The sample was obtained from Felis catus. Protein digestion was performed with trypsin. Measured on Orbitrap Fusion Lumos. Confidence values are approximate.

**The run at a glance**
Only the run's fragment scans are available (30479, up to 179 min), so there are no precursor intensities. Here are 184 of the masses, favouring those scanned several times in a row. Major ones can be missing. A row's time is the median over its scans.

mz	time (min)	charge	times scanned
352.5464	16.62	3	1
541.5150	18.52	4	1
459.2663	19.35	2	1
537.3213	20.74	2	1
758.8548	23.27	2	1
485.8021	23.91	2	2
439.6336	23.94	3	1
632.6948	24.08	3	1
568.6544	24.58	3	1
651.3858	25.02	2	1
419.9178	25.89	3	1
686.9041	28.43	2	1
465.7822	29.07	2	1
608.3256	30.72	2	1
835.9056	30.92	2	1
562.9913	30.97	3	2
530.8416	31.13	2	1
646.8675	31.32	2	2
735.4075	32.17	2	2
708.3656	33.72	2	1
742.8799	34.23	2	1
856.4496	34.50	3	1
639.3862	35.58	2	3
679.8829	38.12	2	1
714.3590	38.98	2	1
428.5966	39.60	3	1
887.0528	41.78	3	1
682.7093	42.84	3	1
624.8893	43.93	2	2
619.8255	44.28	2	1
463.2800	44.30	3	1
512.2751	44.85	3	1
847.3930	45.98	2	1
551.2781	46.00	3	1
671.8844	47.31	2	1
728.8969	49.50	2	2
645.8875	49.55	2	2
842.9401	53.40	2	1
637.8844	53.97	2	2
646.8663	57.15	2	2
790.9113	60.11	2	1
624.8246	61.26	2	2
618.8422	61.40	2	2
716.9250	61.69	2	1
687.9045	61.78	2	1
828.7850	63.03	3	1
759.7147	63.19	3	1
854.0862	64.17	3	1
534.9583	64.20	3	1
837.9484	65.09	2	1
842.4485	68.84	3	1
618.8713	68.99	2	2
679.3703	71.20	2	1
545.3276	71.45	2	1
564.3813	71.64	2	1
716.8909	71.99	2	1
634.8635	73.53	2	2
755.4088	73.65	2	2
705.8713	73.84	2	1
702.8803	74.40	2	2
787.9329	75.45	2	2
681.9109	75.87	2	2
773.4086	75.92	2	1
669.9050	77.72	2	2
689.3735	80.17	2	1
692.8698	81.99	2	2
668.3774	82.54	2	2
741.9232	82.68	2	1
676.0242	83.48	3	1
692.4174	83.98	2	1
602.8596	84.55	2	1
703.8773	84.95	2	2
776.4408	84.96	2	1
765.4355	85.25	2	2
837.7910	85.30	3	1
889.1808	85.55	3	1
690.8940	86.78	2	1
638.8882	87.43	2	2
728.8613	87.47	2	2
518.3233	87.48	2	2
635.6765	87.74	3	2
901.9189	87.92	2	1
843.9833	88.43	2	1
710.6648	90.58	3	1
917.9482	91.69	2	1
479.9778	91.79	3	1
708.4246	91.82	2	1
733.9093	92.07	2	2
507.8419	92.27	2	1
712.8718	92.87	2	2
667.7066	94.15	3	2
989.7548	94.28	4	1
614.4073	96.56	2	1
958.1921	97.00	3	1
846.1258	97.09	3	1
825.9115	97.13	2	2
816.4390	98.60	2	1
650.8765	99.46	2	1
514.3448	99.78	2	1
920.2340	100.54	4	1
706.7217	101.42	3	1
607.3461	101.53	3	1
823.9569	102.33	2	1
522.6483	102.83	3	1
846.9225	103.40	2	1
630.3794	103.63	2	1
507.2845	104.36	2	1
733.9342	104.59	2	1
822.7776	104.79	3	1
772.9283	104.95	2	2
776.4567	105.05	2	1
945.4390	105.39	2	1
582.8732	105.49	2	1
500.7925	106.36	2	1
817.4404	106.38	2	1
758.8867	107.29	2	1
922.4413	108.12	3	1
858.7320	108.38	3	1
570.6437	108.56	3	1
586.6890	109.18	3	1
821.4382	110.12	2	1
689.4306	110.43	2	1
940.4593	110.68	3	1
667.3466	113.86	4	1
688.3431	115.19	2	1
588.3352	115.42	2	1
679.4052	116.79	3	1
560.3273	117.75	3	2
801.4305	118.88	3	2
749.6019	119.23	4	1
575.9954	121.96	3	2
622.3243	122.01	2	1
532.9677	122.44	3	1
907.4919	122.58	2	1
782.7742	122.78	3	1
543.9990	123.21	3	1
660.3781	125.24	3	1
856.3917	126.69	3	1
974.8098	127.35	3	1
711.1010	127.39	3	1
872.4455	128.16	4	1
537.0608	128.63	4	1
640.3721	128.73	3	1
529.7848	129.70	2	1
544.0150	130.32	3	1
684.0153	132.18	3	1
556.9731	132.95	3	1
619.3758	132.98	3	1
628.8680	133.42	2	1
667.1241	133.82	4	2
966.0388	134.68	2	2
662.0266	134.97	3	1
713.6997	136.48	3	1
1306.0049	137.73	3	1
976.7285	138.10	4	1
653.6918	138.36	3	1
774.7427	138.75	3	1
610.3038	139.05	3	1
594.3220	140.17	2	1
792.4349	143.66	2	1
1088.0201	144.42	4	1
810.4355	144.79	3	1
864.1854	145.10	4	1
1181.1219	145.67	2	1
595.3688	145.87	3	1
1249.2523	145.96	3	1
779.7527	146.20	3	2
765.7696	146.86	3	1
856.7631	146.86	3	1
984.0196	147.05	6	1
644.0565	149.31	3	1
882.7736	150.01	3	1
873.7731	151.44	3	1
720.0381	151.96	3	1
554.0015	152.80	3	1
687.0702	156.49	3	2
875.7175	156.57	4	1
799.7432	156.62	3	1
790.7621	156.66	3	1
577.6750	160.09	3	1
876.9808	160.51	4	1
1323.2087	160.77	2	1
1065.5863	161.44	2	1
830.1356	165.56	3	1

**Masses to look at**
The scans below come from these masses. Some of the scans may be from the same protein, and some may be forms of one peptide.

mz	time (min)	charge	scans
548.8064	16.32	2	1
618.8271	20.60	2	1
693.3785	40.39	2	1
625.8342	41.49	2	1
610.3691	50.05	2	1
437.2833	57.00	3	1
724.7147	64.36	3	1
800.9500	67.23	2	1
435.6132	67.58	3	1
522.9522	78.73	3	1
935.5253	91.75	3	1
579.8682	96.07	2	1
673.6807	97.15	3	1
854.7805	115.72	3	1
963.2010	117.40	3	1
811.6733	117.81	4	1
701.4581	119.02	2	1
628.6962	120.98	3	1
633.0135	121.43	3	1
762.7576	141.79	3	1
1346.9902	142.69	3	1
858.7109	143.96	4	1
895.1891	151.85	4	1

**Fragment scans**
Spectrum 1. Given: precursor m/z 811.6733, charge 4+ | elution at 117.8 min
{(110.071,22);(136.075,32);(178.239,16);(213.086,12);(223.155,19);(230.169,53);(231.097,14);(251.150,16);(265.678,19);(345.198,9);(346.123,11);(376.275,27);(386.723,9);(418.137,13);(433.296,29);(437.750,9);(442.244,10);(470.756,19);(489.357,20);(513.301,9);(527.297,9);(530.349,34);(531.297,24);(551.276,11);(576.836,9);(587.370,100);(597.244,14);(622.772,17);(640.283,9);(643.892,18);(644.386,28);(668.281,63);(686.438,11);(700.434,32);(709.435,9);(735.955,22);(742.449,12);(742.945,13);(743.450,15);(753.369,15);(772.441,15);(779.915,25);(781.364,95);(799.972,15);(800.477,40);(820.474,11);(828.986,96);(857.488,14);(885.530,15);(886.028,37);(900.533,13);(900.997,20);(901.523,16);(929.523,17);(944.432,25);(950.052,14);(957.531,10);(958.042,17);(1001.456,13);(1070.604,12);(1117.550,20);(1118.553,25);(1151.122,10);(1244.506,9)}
Peak annotations: 376.28 (y1); 433.30 (y2); 530.35 (y3); 265.68 (y3 2+); 587.37 (y4); 686.44 (y5); 800.48 (y6); 929.52 (y7); 643.89 (y8 2+); 700.43 (y9 2+); 735.96 (y10 2+); 828.99 (y12 2+); 885.53 (y13 2+); 950.05 (y14 2+); 251.15 (b2); 597.24 (b5); 668.28 (b6); 781.36 (b7); 944.43 (b8); 1001.46 (b9); 622.77 (b11 2+); 820.47 (y12-NH3 2+); 223.16 (a2); 640.28 (a6); 753.37 (a7); 213.09 (int. ET-H2O); 231.10 (int. ET); 418.14 (int. DC(+57.02)AA); 110.07 (Imm-H); 136.08 (Imm-Y); 230.17 (whole tag)
Plausible peptides: {"HIDC(+57.02)AAIYGNETEIGEALK(+229.16)ENVGPGK(+229.16)": "near certain, 99%"}
Source protein: Aldo-keto reductase family 1 member A1 (AKR1A1, A0ABI8A0B5)

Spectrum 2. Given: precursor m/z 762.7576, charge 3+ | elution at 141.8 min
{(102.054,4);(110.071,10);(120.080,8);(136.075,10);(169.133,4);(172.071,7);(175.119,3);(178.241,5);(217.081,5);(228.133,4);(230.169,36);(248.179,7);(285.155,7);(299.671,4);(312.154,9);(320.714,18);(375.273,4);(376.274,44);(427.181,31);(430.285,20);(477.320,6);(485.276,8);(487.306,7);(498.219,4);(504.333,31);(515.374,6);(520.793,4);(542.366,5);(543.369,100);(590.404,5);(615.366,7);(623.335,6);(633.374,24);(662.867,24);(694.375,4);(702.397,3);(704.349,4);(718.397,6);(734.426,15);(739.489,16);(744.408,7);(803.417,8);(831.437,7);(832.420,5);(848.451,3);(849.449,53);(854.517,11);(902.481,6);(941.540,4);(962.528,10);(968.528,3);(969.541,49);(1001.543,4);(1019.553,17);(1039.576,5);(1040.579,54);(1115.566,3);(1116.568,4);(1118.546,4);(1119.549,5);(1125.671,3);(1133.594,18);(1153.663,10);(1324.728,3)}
Peak annotations: 376.27 (y1); 504.33 (y2); 633.37 (y3); 849.45 (y5); 962.53 (y6); 1019.55 (y7); 1133.59 (y8); 430.29 (b2); 543.37 (b3); 739.49 (b5); 854.52 (b6); 969.54 (b7); 1040.58 (b8); 1153.66 (b9); 1324.73 (b11); 487.31 (y2-NH3); 615.37 (y3-H2O); 744.41 (y4-H2O); 831.44 (y5-H2O); 832.42 (y5-NH3); 1001.54 (y7-H2O); 1116.57 (y8-NH3); 515.37 (a3); 1125.67 (a9); 172.07 (int. NG); 217.08 (int. SE); 228.13 (int. IN); 285.16 (int. ING); 312.15 (int. PVD); 427.18 (int. PVDD); 498.22 (int. PVDDA); 102.05 (Imm-E); 230.17 (whole tag)
Plausible peptides: {"(+229.16)-SLLPVDDAINGLSEEQK(+229.16)": "near certain, 99%"}
Source protein: Isovaleryl-CoA dehydrogenase, mitochondrial (IVD, A0ABI7Y7Z3)

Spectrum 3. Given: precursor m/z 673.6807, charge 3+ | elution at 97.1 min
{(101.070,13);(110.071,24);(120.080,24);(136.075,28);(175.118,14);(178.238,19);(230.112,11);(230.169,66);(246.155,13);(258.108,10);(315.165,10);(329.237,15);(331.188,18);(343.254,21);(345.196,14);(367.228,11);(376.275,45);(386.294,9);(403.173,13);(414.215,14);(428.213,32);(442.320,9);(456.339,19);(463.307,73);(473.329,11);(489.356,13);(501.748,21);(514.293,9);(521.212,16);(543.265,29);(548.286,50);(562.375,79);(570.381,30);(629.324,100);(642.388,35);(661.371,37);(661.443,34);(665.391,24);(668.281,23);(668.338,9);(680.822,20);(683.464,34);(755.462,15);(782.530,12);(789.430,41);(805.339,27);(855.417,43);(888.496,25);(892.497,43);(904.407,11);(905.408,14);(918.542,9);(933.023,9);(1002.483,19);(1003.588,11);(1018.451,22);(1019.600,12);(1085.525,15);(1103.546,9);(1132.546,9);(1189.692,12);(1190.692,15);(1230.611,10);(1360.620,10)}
Peak annotations: 175.12 (y1); 521.21 (y4); 668.28 (y5); 805.34 (y6); 403.17 (y6 2+); 904.41 (y7); 1018.45 (y8); 1230.61 (y10); 548.29 (b4); 661.37 (b5); 789.43 (b6); 888.50 (b7); 101.07 (Imm-Q); 110.07 (Imm-H); 120.08 (Imm-F); 230.17 (whole tag)
Plausible peptides: {"(+229.16)-SSSGLQVLNVHFGC(+57.02)ER": "near certain, 99%"}
Source protein: Amine oxidase (AOC1, A0ABI7XRB1)
Likely co-fragmented peptide: (+229.16)-HFDPEFTQEVVSK(+229.16) (3+, m/z 674.36): 376.28 (y1); 463.31 (y2); 514.29 (b2); 562.38 (y3); 629.32 (b3); 661.44 (y4); 855.42 (b5); 918.54 (y6); 1002.48 (b6)

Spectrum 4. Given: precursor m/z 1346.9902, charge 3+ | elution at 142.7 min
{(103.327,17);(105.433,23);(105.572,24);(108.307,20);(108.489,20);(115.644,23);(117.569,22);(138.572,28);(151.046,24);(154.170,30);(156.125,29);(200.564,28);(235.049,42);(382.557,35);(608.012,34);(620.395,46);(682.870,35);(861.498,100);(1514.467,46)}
Peak annotations: no assignments
Plausible peptides: unidentified

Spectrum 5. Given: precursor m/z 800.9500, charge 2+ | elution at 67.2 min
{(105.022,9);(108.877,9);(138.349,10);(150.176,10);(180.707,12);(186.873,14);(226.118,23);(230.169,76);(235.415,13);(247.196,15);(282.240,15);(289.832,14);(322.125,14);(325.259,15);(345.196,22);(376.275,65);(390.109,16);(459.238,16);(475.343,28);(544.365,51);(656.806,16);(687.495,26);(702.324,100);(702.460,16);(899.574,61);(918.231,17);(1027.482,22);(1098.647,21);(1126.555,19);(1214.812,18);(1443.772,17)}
Peak annotations: 376.28 (y1); 475.34 (y2); 687.50 (y4); 899.57 (y6); 345.20 (b1); 459.24 (b2); 702.32 (b5); 1027.48 (b8); 1126.56 (b9); 230.17 (whole tag)
Plausible peptides: {"(+229.16)-DNAGDPDLVVK(+229.16)": "near certain, 99%"}
Source protein: Acetyl-coenzyme A synthetase (ACSS1, A0ABI7VY41)

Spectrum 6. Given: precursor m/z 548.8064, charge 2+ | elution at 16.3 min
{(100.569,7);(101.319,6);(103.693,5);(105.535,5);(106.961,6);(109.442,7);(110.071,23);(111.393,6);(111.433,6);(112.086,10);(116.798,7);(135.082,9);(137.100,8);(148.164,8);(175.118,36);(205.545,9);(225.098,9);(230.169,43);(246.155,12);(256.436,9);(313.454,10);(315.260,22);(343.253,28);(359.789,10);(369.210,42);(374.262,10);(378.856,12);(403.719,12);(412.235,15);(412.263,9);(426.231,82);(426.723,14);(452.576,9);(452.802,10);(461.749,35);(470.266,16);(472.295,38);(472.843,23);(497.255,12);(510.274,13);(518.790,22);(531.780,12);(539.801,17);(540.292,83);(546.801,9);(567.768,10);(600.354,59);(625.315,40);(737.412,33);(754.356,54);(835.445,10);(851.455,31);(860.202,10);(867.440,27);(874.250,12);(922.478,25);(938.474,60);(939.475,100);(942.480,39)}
Peak annotations: 175.12 (y1); 246.16 (y2); 497.26 (y4); 625.32 (y5); 754.36 (y6); 343.25 (b1); 472.30 (b2); 600.35 (b3); 737.41 (b4); 369.21 (b4 2+); 851.46 (b5); 426.23 (b5 2+); 461.75 (b6 2+); 315.26 (a1); 539.80 (precursor-H2O 2+); 540.29 (precursor-NH3 2+); 110.07 (Imm-H); 112.09 (Imm-R-NH3); 230.17 (whole tag)
Plausible peptides: {"(+229.16)-IEQHNAR": "near certain, 99%"}
Source protein: Carbohydrate kinase PfkB domain-containing protein (KHK, A0ABI7XFM4)

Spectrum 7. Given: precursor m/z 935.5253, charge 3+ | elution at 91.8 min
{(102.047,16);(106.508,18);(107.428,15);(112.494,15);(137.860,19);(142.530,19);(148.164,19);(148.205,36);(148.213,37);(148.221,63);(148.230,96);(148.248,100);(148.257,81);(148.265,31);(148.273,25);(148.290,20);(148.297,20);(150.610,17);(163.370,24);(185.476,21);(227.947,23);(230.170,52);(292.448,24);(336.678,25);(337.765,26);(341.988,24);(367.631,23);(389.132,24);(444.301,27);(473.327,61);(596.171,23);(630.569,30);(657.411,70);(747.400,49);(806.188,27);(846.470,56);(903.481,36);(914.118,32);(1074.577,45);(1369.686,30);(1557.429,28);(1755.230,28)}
Peak annotations: 473.33 (y2); 657.41 (y4); 747.40 (b8 2+); 846.47 (b10 2+); 1074.58 (b14 2+); 230.17 (whole tag)
Plausible peptides: {"(+229.16)-K(+229.16)YEDREVDVVVLEDPSPK(+229.16)": "toss-up, 60%"}
Source protein: Amine oxidase (AOC1, A0ABI7XRB1), if the peptide is right

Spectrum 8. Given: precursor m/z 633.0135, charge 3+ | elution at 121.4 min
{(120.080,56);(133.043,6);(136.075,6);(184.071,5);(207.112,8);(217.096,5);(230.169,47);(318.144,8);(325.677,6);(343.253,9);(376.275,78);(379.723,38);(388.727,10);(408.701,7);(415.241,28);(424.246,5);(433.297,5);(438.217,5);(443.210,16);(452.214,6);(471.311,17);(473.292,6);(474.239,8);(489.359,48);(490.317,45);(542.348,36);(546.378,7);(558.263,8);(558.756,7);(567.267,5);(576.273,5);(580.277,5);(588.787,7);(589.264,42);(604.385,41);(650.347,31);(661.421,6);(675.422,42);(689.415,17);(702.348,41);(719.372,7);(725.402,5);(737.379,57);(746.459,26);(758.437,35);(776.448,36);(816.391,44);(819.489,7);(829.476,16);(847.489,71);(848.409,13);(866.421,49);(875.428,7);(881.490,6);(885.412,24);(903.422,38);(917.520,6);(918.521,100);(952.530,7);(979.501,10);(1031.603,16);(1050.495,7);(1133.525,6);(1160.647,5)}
Peak annotations: 376.28 (y1); 490.32 (y2); 650.35 (y3); 325.68 (y3 2+); 737.38 (y4); 866.42 (y5); 979.50 (y6); 343.25 (b1); 471.31 (b2); 542.35 (b3); 689.42 (b4); 776.45 (b5); 847.49 (b6); 918.52 (b7); 1031.60 (b8); 1160.65 (b9); 473.29 (y2-NH3); 719.37 (y4-H2O); 848.41 (y5-H2O); 758.44 (b5-H2O); 829.48 (b6-H2O); 661.42 (a4); 819.49 (a6); 120.08 (Imm-F); 133.04 (Imm-C(cam)); 230.17 (whole tag)
Plausible peptides: {"(+229.16)-LQAFSAAIESC(+57.02)NK(+229.16)": "near certain, 99%"}
Source protein: peptidylprolyl isomerase (FKBP4, A0ABI7Z705)
Likely co-fragmented peptide: (+229.16)-EDDLNSFTAADLK(+229.16) (3+, m/z 633.00): 474.24 (b2); 489.36 (y2); 589.26 (b3); 604.39 (y3); 675.42 (y4); 702.35 (b4); 746.46 (y5); 816.39 (b5); 903.42 (b6); 1050.50 (b7)

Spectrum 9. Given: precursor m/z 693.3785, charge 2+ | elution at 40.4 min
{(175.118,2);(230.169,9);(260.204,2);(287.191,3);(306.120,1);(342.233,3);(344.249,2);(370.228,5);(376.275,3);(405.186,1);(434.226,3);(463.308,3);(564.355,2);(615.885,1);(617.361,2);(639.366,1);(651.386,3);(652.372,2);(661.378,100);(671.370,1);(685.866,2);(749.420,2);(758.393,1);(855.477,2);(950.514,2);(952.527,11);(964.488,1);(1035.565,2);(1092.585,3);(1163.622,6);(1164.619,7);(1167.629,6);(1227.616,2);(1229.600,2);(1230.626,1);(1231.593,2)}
Peak annotations: 376.28 (y1); 463.31 (y2); 564.36 (y3); 651.39 (y4); 855.48 (y6); 952.53 (y7); 287.19 (b1); 434.23 (b2); 1035.57 (y8-CH4SO); 370.23 (b2-CH4SO); 671.37 (b5-CH4SO); 661.38 (precursor-CH4SO 2+); 230.17 (whole tag)
Plausible peptides: {"(+229.16)-GM(+15.99)PGFSTSK(+229.16)": "very likely, 90%"}
Source protein: Isovaleryl-CoA dehydrogenase, mitochondrial (IVD, A0ABI7Y7Z3)

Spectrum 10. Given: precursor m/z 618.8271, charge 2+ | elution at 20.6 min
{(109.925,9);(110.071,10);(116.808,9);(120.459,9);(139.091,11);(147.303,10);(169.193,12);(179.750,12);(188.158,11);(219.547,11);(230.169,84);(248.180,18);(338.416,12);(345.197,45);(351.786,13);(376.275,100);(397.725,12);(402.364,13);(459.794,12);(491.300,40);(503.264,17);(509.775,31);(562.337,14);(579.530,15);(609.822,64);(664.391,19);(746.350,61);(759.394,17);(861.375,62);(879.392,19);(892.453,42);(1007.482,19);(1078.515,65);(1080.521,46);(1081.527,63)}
Peak annotations: 376.28 (y1); 491.30 (y2); 892.45 (y7); 345.20 (b1); 503.26 (b3); 746.35 (b6); 861.38 (b7); 609.82 (precursor-H2O 2+); 230.17 (whole tag)
Plausible peptides: {"(+229.16)-DGTGADDK(+229.16)": "toss-up, 40%"}
Source protein: Microtubule-associated protein (MAPT, A0ABI7XG37), if the peptide is right

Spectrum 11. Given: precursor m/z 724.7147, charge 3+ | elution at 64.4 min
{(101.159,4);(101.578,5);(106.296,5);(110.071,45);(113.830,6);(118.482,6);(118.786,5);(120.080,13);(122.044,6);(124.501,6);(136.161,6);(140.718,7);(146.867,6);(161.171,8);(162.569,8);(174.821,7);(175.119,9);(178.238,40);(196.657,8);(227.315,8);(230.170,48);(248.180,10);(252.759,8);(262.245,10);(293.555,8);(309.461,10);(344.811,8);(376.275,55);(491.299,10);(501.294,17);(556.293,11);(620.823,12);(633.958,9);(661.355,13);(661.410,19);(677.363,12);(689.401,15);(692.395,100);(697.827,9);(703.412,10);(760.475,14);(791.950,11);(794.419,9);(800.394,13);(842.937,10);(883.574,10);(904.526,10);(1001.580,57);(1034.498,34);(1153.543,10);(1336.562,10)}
Peak annotations: 376.28 (y1); 491.30 (y2); 661.41 (y4); 760.48 (y5); 904.53 (y7); 1001.58 (y8); 501.29 (y8 2+); 794.42 (y14 2+); 842.94 (y15 2+); 800.39 (b6); 1034.50 (b8); 1153.54 (b9-H2O); 697.83 (b12-H2O 2+); 110.07 (Imm-H); 120.08 (Imm-F); 230.17 (whole tag)
Plausible peptides: {"(+229.16)-EEPGASFSHPGSVGLDK(+229.16)": "near certain, 99%"}
Source protein: Multiple coagulation factor deficiency 2, ER cargo receptor complex subunit (A0ABI7X503)

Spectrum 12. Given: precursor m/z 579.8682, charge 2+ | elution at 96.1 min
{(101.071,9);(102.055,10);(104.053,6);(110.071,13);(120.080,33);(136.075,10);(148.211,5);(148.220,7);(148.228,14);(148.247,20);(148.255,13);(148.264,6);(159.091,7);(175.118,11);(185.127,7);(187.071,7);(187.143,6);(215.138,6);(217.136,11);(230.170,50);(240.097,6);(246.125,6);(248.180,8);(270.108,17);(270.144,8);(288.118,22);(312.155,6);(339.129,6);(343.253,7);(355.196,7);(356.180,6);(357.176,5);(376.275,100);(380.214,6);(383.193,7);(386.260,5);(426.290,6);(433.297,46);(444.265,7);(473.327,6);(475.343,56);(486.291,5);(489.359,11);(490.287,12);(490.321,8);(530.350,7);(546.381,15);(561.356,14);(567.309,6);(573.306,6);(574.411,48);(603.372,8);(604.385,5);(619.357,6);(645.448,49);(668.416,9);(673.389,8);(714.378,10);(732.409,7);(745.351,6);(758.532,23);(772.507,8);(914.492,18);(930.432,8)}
Peak annotations: 376.28 (y1); 475.34 (y2); 574.41 (y3); 645.45 (y4); 758.53 (y5); 187.07 (b2); 288.12 (b3); 270.11 (b3-H2O); 383.19 (b4-H2O); 567.31 (b6-H2O); 230.17 (whole tag)
Plausible peptides: {"ADTLLAVVK(+229.16)": "near certain, 99%"}
Source protein: Scaffold attachment factor B2 (SAFB2, A0ABI7ZP83)

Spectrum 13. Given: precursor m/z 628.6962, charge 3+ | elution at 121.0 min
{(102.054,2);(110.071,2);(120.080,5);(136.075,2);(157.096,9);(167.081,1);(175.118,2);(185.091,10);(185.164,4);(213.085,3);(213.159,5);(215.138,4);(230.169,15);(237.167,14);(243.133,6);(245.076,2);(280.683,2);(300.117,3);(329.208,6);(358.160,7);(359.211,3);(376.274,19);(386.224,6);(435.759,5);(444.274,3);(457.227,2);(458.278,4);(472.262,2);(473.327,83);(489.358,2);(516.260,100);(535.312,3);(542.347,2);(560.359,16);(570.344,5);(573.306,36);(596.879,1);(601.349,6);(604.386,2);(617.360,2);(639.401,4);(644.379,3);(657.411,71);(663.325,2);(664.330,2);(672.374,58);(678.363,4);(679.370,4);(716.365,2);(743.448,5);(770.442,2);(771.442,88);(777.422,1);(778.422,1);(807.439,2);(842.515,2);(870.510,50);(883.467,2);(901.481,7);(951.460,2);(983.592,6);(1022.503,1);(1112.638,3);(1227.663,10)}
Peak annotations: 376.27 (y1); 473.33 (y2); 237.17 (y2 2+); 560.36 (y3); 280.68 (y3 2+); 657.41 (y4); 329.21 (y4 2+); 901.48 (y6); 359.21 (b1); 458.28 (b2); 573.31 (b3); 672.37 (b4); 771.44 (b5); 870.51 (b6); 983.59 (b7); 1112.64 (b8); 1227.66 (b9); 542.35 (y3-H2O); 639.40 (y4-H2O); 883.47 (y6-H2O); 644.38 (a4); 743.45 (a5); 842.52 (a6); 157.10 (int. PS-CO); 167.08 (int. PS-H2O); 185.09 (int. PS); 185.16 (int. VL-CO); 213.09 (int. DP); 213.16 (int. VL); 215.14 (int. LE-CO); 243.13 (int. LE); 245.08 (int. ED); 300.12 (int. DPS); 358.16 (int. LED); 457.23 (int. VLED); 102.05 (Imm-E); 230.17 (whole tag)
Plausible peptides: {"(+229.16)-EVDVVVLEDPSPK(+229.16)": "near certain, 99%"}
Source protein: Amine oxidase (AOC1, A0ABI7XRB1)

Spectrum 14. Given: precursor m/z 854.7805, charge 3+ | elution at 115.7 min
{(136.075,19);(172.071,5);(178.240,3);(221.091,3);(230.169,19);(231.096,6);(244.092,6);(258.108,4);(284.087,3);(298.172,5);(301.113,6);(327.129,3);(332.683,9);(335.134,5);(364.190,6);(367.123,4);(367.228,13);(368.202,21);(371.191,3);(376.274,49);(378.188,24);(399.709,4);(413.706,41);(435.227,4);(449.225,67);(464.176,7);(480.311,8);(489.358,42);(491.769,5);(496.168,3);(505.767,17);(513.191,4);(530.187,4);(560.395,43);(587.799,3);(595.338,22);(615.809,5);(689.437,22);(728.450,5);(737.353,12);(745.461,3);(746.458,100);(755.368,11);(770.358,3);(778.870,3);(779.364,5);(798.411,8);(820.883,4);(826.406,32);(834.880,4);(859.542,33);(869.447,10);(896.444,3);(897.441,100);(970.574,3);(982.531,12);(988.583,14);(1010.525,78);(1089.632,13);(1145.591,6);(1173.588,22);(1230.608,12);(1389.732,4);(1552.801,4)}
Peak annotations: 376.27 (y1); 489.36 (y2); 560.40 (y3); 689.44 (y4); 746.46 (y5); 859.54 (y6); 988.58 (y7); 1089.63 (y8); 1389.73 (y11); 1552.80 (y12); 367.23 (b1); 480.31 (b2); 595.34 (b3); 298.17 (b3 2+); 755.37 (b4); 378.19 (b4 2+); 826.41 (b5); 413.71 (b5 2+); 897.44 (b6); 449.23 (b6 2+); 1010.53 (b7); 505.77 (b7 2+); 1173.59 (b8); 1230.61 (b9); 615.81 (b9 2+); 737.35 (b11 2+); 728.45 (y5-H2O); 970.57 (y7-H2O); 778.87 (b12-H2O 2+); 779.36 (b12-NH3 2+); 798.41 (a5); 869.45 (a6); 982.53 (a7); 1145.59 (a8); 172.07 (int. GN); 221.09 (int. YG); 231.10 (int. ET); 244.09 (int. NE); 258.11 (int. GEA); 301.11 (int. GNE); 335.13 (int. YGN); 371.19 (int. IGEA); 464.18 (int. YGNE); 136.08 (Imm-Y); 230.17 (whole tag)
Plausible peptides: {"(+229.16)-HIDC(+57.02)AAIYGNETEIGEALK(+229.16)": "near certain, 99%"}
Source protein: Aldo-keto reductase family 1 member A1 (AKR1A1, A0ABI8A0B5)

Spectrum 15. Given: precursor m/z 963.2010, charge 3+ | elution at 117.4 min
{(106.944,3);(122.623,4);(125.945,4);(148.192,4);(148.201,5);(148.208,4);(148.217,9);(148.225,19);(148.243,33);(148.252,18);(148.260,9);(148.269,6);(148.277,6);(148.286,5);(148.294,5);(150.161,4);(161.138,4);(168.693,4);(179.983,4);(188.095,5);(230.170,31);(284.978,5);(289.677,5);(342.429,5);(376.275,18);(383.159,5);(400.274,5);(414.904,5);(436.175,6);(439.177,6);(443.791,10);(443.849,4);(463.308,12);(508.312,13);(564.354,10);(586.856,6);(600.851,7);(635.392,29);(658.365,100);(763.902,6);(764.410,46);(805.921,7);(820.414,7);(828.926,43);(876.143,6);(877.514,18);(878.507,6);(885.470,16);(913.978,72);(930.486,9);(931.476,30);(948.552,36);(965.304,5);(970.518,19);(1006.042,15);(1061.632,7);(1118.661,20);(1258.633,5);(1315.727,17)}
Peak annotations: 376.28 (y1); 463.31 (y2); 564.35 (y3); 635.39 (y4); 877.51 (y6); 948.55 (y7); 1061.63 (y8); 1118.66 (y9); 400.27 (b2); 443.79 (b4 2+); 508.31 (b5 2+); 600.85 (b7 2+); 1315.73 (b8); 658.37 (b8 2+); 764.41 (b10 2+); 828.93 (b11 2+); 885.47 (b12 2+); 913.98 (b13 2+); 970.52 (b14 2+); 1006.04 (b15 2+); 820.41 (b11-NH3 2+); 230.17 (whole tag)
Plausible peptides: {"(+229.16)-AVK(+229.16)EEGQDPDELGIALEATSK(+229.16)": "near certain, 99%"}
Source protein: Scaffold attachment factor B2 (SAFB2, A0ABI7ZP83)

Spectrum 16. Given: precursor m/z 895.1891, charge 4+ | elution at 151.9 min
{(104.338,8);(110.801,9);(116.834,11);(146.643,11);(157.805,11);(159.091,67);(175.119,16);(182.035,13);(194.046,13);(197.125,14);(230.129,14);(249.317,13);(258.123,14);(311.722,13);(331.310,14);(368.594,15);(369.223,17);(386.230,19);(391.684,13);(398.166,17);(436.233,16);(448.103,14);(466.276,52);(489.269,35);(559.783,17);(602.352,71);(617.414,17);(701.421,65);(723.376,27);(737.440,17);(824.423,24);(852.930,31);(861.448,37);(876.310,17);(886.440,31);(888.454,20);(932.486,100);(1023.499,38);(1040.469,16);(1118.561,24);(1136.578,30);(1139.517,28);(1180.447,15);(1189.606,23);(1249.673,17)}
Peak annotations: 175.12 (y1); 369.22 (y3); 466.28 (y4); 886.44 (y8); 1023.50 (y9); 1136.58 (y10); 1249.67 (y11); 489.27 (b3); 602.35 (b4); 701.42 (b5); 861.45 (b6); 932.49 (b7); 1118.56 (b8); 1189.61 (b9); 230.13 (int. AW-CO); 258.12 (int. AW); 398.17 (int. PDGQ); 159.09 (Imm-W)
Plausible peptides: {"(+229.16)-GAMLVC(+57.02)AWAEEGADALGPDGQLLHSDAFPPPR": "very likely, 90%"}
Source protein: Carbohydrate kinase PfkB domain-containing protein (KHK, A0ABI7XFM4)

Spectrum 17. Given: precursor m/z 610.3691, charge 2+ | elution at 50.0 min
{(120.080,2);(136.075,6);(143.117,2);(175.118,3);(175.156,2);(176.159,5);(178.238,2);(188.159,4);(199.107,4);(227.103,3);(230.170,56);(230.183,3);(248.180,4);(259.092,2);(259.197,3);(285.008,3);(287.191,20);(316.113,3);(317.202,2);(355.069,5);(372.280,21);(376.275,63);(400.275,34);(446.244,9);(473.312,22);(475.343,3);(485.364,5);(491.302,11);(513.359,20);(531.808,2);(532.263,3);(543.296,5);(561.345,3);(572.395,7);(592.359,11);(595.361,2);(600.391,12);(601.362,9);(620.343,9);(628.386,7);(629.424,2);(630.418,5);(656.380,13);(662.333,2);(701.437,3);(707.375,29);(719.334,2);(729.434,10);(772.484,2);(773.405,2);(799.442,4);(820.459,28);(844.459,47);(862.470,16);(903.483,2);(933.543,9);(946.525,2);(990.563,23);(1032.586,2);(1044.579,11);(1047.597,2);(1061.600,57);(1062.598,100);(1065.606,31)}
Peak annotations: 376.28 (y1); 707.38 (y4); 820.46 (y5); 933.54 (y6); 287.19 (b1); 400.28 (b2); 513.36 (b3); 628.39 (b4); 844.46 (b6); 259.20 (a1); 372.28 (a2); 485.36 (a3); 600.39 (a4); 601.36 (precursor-H2O 2+); 230.17 (whole tag)
Plausible peptides: {"(+229.16)-GLLDESK(+229.16)": "toss-up, 40%", "(+229.16)-LGLDESK(+229.16)": "long shot, 20%", "(+229.16)-LGELSDK(+229.16)": "long shot, 15%"}

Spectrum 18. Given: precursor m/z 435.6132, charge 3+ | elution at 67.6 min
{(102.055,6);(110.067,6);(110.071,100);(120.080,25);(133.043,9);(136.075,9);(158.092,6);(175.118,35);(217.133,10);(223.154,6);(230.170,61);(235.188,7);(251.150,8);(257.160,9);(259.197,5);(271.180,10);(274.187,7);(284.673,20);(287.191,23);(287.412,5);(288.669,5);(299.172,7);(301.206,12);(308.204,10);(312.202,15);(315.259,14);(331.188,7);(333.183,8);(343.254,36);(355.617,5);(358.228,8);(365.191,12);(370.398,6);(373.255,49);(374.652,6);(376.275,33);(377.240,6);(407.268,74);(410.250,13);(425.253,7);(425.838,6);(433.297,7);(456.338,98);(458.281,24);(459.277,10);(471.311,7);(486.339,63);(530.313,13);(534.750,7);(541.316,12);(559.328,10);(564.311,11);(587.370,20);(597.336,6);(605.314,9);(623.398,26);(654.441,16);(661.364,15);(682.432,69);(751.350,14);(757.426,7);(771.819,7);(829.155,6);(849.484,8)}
Peak annotations: 175.12 (y1); 274.19 (y2); 373.26 (y3); 486.34 (y4); 623.40 (y5); 312.20 (y5 2+); 425.25 (y7 2+); 343.25 (b1); 456.34 (b2); 682.43 (b4); 410.25 (b5 2+); 158.09 (y1-NH3); 257.16 (y2-NH3); 315.26 (a1); 654.44 (a4); 223.15 (int. HI-CO); 251.15 (int. HI); 102.06 (Imm-E); 110.07 (Imm-H); 230.17 (whole tag)
Plausible peptides: {"(+229.16)-LLPEHIVVR": "near certain, 99%"}
Source protein: Calponin-homology (CH) domain-containing protein (A0ABI7YH90)

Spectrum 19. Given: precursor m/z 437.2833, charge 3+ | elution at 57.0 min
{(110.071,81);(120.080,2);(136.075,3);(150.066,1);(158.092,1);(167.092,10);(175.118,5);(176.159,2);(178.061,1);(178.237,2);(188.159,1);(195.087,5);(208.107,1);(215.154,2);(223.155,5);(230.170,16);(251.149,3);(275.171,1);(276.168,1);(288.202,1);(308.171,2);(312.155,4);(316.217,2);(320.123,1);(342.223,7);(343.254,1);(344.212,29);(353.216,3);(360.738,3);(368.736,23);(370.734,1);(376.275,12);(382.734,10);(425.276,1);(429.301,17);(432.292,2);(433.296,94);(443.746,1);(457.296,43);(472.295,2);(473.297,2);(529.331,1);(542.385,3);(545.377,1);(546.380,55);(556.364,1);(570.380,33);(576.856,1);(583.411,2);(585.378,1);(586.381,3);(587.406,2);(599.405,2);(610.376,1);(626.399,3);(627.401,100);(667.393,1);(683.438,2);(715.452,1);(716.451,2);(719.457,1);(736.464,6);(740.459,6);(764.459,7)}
Peak annotations: 376.28 (y1); 433.30 (y2); 546.38 (y3); 683.44 (y4); 342.22 (y4 2+); 740.46 (y5); 370.73 (y5 2+); 344.21 (b1); 457.30 (b2); 570.38 (b3); 627.40 (b4); 764.46 (b5); 382.73 (b5 2+); 610.38 (b4-NH3); 316.22 (a1); 429.30 (a2); 542.39 (a3); 599.41 (a4); 736.46 (a5); 167.09 (int. GH-CO); 195.09 (int. GH); 223.16 (int. HL-CO); 251.15 (int. HL); 308.17 (int. LGH); 110.07 (Imm-H); 230.17 (whole tag)
Plausible peptides: {"(+229.16)-NILGHLGK(+229.16)": "near certain, 99%"}
Source protein: Isovaleryl-CoA dehydrogenase, mitochondrial (IVD, A0ABI7Y7Z3)

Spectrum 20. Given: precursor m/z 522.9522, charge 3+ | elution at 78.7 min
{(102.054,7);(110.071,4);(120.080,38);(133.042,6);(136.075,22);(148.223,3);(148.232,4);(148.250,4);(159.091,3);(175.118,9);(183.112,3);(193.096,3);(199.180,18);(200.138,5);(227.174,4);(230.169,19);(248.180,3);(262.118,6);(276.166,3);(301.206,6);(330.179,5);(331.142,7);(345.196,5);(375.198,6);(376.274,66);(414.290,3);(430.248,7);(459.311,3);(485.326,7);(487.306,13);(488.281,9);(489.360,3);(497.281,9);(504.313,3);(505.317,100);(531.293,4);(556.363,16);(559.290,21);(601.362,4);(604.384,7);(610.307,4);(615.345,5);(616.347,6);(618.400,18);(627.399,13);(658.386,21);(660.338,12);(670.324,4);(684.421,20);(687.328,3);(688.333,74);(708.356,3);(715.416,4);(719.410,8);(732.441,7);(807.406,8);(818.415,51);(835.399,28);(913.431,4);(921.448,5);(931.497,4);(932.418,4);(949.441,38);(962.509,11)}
Peak annotations: 376.27 (y1); 505.32 (y2); 618.40 (y3); 732.44 (y4); 301.21 (b1); 430.25 (b2); 559.29 (b3); 688.33 (b4); 835.40 (b5); 949.44 (b6); 487.31 (y2-H2O); 715.42 (y4-NH3); 670.32 (b4-H2O); 932.42 (b6-NH3); 531.29 (a3); 660.34 (a4); 807.41 (a5); 921.45 (a6); 262.12 (int. FN); 102.05 (Imm-E); 120.08 (Imm-F); 230.17 (whole tag)
Plausible peptides: {"(+229.16)-AEEEFNIEK(+229.16)": "near certain, 99%"}
Source protein: ATPase H+ transporting V1 subunit E1 (ATP6V1E1, A0ABI7Z0R8)

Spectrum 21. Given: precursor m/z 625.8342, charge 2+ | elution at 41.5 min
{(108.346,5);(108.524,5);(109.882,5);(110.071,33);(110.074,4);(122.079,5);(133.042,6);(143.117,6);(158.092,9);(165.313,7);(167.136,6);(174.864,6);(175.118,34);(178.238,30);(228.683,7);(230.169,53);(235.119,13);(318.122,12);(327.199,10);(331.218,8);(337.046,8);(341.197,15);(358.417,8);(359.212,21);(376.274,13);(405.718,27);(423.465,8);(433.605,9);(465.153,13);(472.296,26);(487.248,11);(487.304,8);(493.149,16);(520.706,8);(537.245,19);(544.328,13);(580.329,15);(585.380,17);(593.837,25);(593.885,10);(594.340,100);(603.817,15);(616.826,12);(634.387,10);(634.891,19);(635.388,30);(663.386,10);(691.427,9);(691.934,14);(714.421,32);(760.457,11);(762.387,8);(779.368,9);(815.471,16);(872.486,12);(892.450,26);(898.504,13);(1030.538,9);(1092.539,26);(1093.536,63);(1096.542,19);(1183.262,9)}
Peak annotations: 175.12 (y1); 537.25 (y4); 779.37 (y6); 892.45 (y7); 359.21 (b1); 472.30 (b2); 585.38 (b3); 714.42 (b4); 815.47 (b5); 158.09 (y1-NH3); 318.12 (y2-NH3); 898.50 (b6-H2O); 331.22 (a1); 616.83 (precursor-H2O 2+); 133.04 (Imm-C(cam)); 230.17 (whole tag)
Plausible peptides: {"(+229.16)-ELLETTC(+57.02)R": "near certain, 99%"}
Source protein: Acetyl-coenzyme A synthetase (ACSS1, A0ABI7VY41)

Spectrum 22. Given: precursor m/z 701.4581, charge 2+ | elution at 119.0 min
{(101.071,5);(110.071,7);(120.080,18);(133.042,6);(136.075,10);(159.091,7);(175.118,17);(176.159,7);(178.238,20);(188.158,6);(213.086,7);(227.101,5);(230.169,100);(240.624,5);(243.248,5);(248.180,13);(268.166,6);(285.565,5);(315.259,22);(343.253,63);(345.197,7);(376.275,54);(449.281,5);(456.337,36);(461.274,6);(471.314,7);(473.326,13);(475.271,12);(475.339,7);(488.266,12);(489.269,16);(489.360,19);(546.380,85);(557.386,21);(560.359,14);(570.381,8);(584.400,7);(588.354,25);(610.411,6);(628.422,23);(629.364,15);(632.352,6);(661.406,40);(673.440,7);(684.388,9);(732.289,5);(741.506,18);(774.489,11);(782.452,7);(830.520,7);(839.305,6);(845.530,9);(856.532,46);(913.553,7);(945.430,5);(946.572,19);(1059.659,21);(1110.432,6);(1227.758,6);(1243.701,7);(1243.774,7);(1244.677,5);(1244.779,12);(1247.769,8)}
Peak annotations: 376.28 (y1); 489.36 (y2); 546.38 (y3); 661.41 (y4); 774.49 (y5); 845.53 (y6); 946.57 (y7); 1059.66 (y8); 343.25 (b1); 456.34 (b2); 557.39 (b3); 628.42 (b4); 741.51 (b5); 856.53 (b6); 913.55 (b7); 610.41 (b4-H2O); 315.26 (a1); 230.17 (whole tag)
Plausible peptides: {"(+229.16)-IITAIN(+0.98)GIK(+229.16)": "near certain, 99%"}
Source protein: polyribonucleotide nucleotidyltransferase (PNPT1, A0ABI7VQZ0)

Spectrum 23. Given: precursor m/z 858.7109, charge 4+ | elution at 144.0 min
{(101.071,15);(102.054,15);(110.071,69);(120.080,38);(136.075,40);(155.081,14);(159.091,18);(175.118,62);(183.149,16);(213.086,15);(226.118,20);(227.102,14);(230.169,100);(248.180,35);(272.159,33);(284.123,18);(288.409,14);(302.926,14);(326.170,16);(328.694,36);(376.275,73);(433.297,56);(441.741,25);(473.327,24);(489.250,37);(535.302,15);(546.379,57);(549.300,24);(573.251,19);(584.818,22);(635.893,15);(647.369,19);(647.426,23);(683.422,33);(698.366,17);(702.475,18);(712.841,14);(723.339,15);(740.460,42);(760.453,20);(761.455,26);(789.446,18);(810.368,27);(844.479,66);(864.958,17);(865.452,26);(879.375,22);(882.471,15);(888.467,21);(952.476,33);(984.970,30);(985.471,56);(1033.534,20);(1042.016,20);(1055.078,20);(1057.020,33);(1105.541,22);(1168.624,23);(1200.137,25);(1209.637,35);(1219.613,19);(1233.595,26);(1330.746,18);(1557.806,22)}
Against scan 19, the neutral mass is about 2121.99 Da heavier. Recurring here: scan 19's y1, y2, y3 and y5.
Peak annotations: 376.28 (y1); 433.30 (y2); 546.38 (y3); 740.46 (y5); 489.25 (b3); 879.38 (b6); 1105.54 (b8); 1057.02 (b14 2+); 1233.60 (b18 2+); 102.05 (Imm-E); 110.07 (Imm-H); 120.08 (Imm-F); 230.17 (whole tag)
Plausible peptides: {"(+229.16)-GSN(+0.98)TC(+57.02)ELIFEDC(+57.02)K(+229.16)VPAANILGHLGK(+229.16)": "very likely, 85%"}
Source protein: Isovaleryl-CoA dehydrogenase, mitochondrial (IVD, A0ABI7Y7Z3)

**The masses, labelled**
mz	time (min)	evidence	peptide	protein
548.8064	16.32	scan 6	(+229.16)-IEQHNAR	KHK
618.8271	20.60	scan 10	(+229.16)-DGTGADDK(+229.16) (only a guess)	MAPT, if the peptide is right
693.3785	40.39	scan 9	(+229.16)-GM(+15.99)PGFSTSK(+229.16)	IVD
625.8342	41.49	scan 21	(+229.16)-ELLETTC(+57.02)R	ACSS1
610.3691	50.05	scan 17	(+229.16)-GLLDESK(+229.16) (only a guess)	-
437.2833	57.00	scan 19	(+229.16)-NILGHLGK(+229.16)	IVD
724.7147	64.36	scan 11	(+229.16)-EEPGASFSHPGSVGLDK(+229.16)	Multiple coagulation factor deficiency 2, ER cargo receptor complex subunit (A0ABI7X503)
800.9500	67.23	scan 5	(+229.16)-DNAGDPDLVVK(+229.16)	ACSS1
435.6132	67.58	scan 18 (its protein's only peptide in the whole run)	(+229.16)-LLPEHIVVR	Calponin-homology (CH) domain-containing protein (A0ABI7YH90) (rests on one peptide)
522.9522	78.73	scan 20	(+229.16)-AEEEFNIEK(+229.16)	ATP6V1E1
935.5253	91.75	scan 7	(+229.16)-K(+229.16)YEDREVDVVVLEDPSPK(+229.16) (uncertain)	AOC1, if the peptide is right
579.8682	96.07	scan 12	ADTLLAVVK(+229.16)	SAFB2
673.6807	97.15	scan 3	(+229.16)-SSSGLQVLNVHFGC(+57.02)ER	AOC1
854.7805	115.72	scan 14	(+229.16)-HIDC(+57.02)AAIYGNETEIGEALK(+229.16)	AKR1A1
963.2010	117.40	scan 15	(+229.16)-AVK(+229.16)EEGQDPDELGIALEATSK(+229.16)	SAFB2
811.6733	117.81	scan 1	HIDC(+57.02)AAIYGNETEIGEALK(+229.16)ENVGPGK(+229.16)	AKR1A1
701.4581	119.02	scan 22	(+229.16)-IITAIN(+0.98)GIK(+229.16)	PNPT1
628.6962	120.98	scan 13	(+229.16)-EVDVVVLEDPSPK(+229.16)	AOC1
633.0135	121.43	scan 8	(+229.16)-LQAFSAAIESC(+57.02)NK(+229.16)	FKBP4
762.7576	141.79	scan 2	(+229.16)-SLLPVDDAINGLSEEQK(+229.16)	IVD
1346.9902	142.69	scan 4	unassigned	-
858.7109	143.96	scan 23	(+229.16)-GSN(+0.98)TC(+57.02)ELIFEDC(+57.02)K(+229.16)VPAANILGHLGK(+229.16)	IVD
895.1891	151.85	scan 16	(+229.16)-GAMLVC(+57.02)AWAEEGADALGPDGQLLHSDAFPPPR	KHK

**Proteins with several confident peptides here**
- Scans 1 and 14: 2 peptides of Aldo-keto reductase family 1 member A1 (AKR1A1, A0ABI8A0B5). These scans cover residues 43-68 of its 325 residues.
- Scans 2, 9, 19 and 23: 4 peptides of Isovaleryl-CoA dehydrogenase, mitochondrial (IVD, A0ABI7Y7Z3). These scans cover residues 37-53, 236-244 and 253-277 of its 429 residues.
- Scans 3 and 13: 2 peptides of Amine oxidase (AOC1, A0ABI7XRB1). These scans cover residues 262-274 and 335-350 of its 757 residues. Scan 7 may belong here too.
- Scans 5 and 21: 2 peptides of Acetyl-coenzyme A synthetase (ACSS1, A0ABI7VY41). These scans cover residues 208-215 and 663-673 of its 752 residues.
- Scans 6 and 16: 2 peptides of Carbohydrate kinase PfkB domain-containing protein (KHK, A0ABI7XFM4). These scans cover residues 198-204 and 263-294 of its 343 residues.
- Scans 12 and 15: 2 peptides of Scaffold attachment factor B2 (SAFB2, A0ABI7ZP83). These scans cover residues 166-186 and 388-396 of its 1048 residues.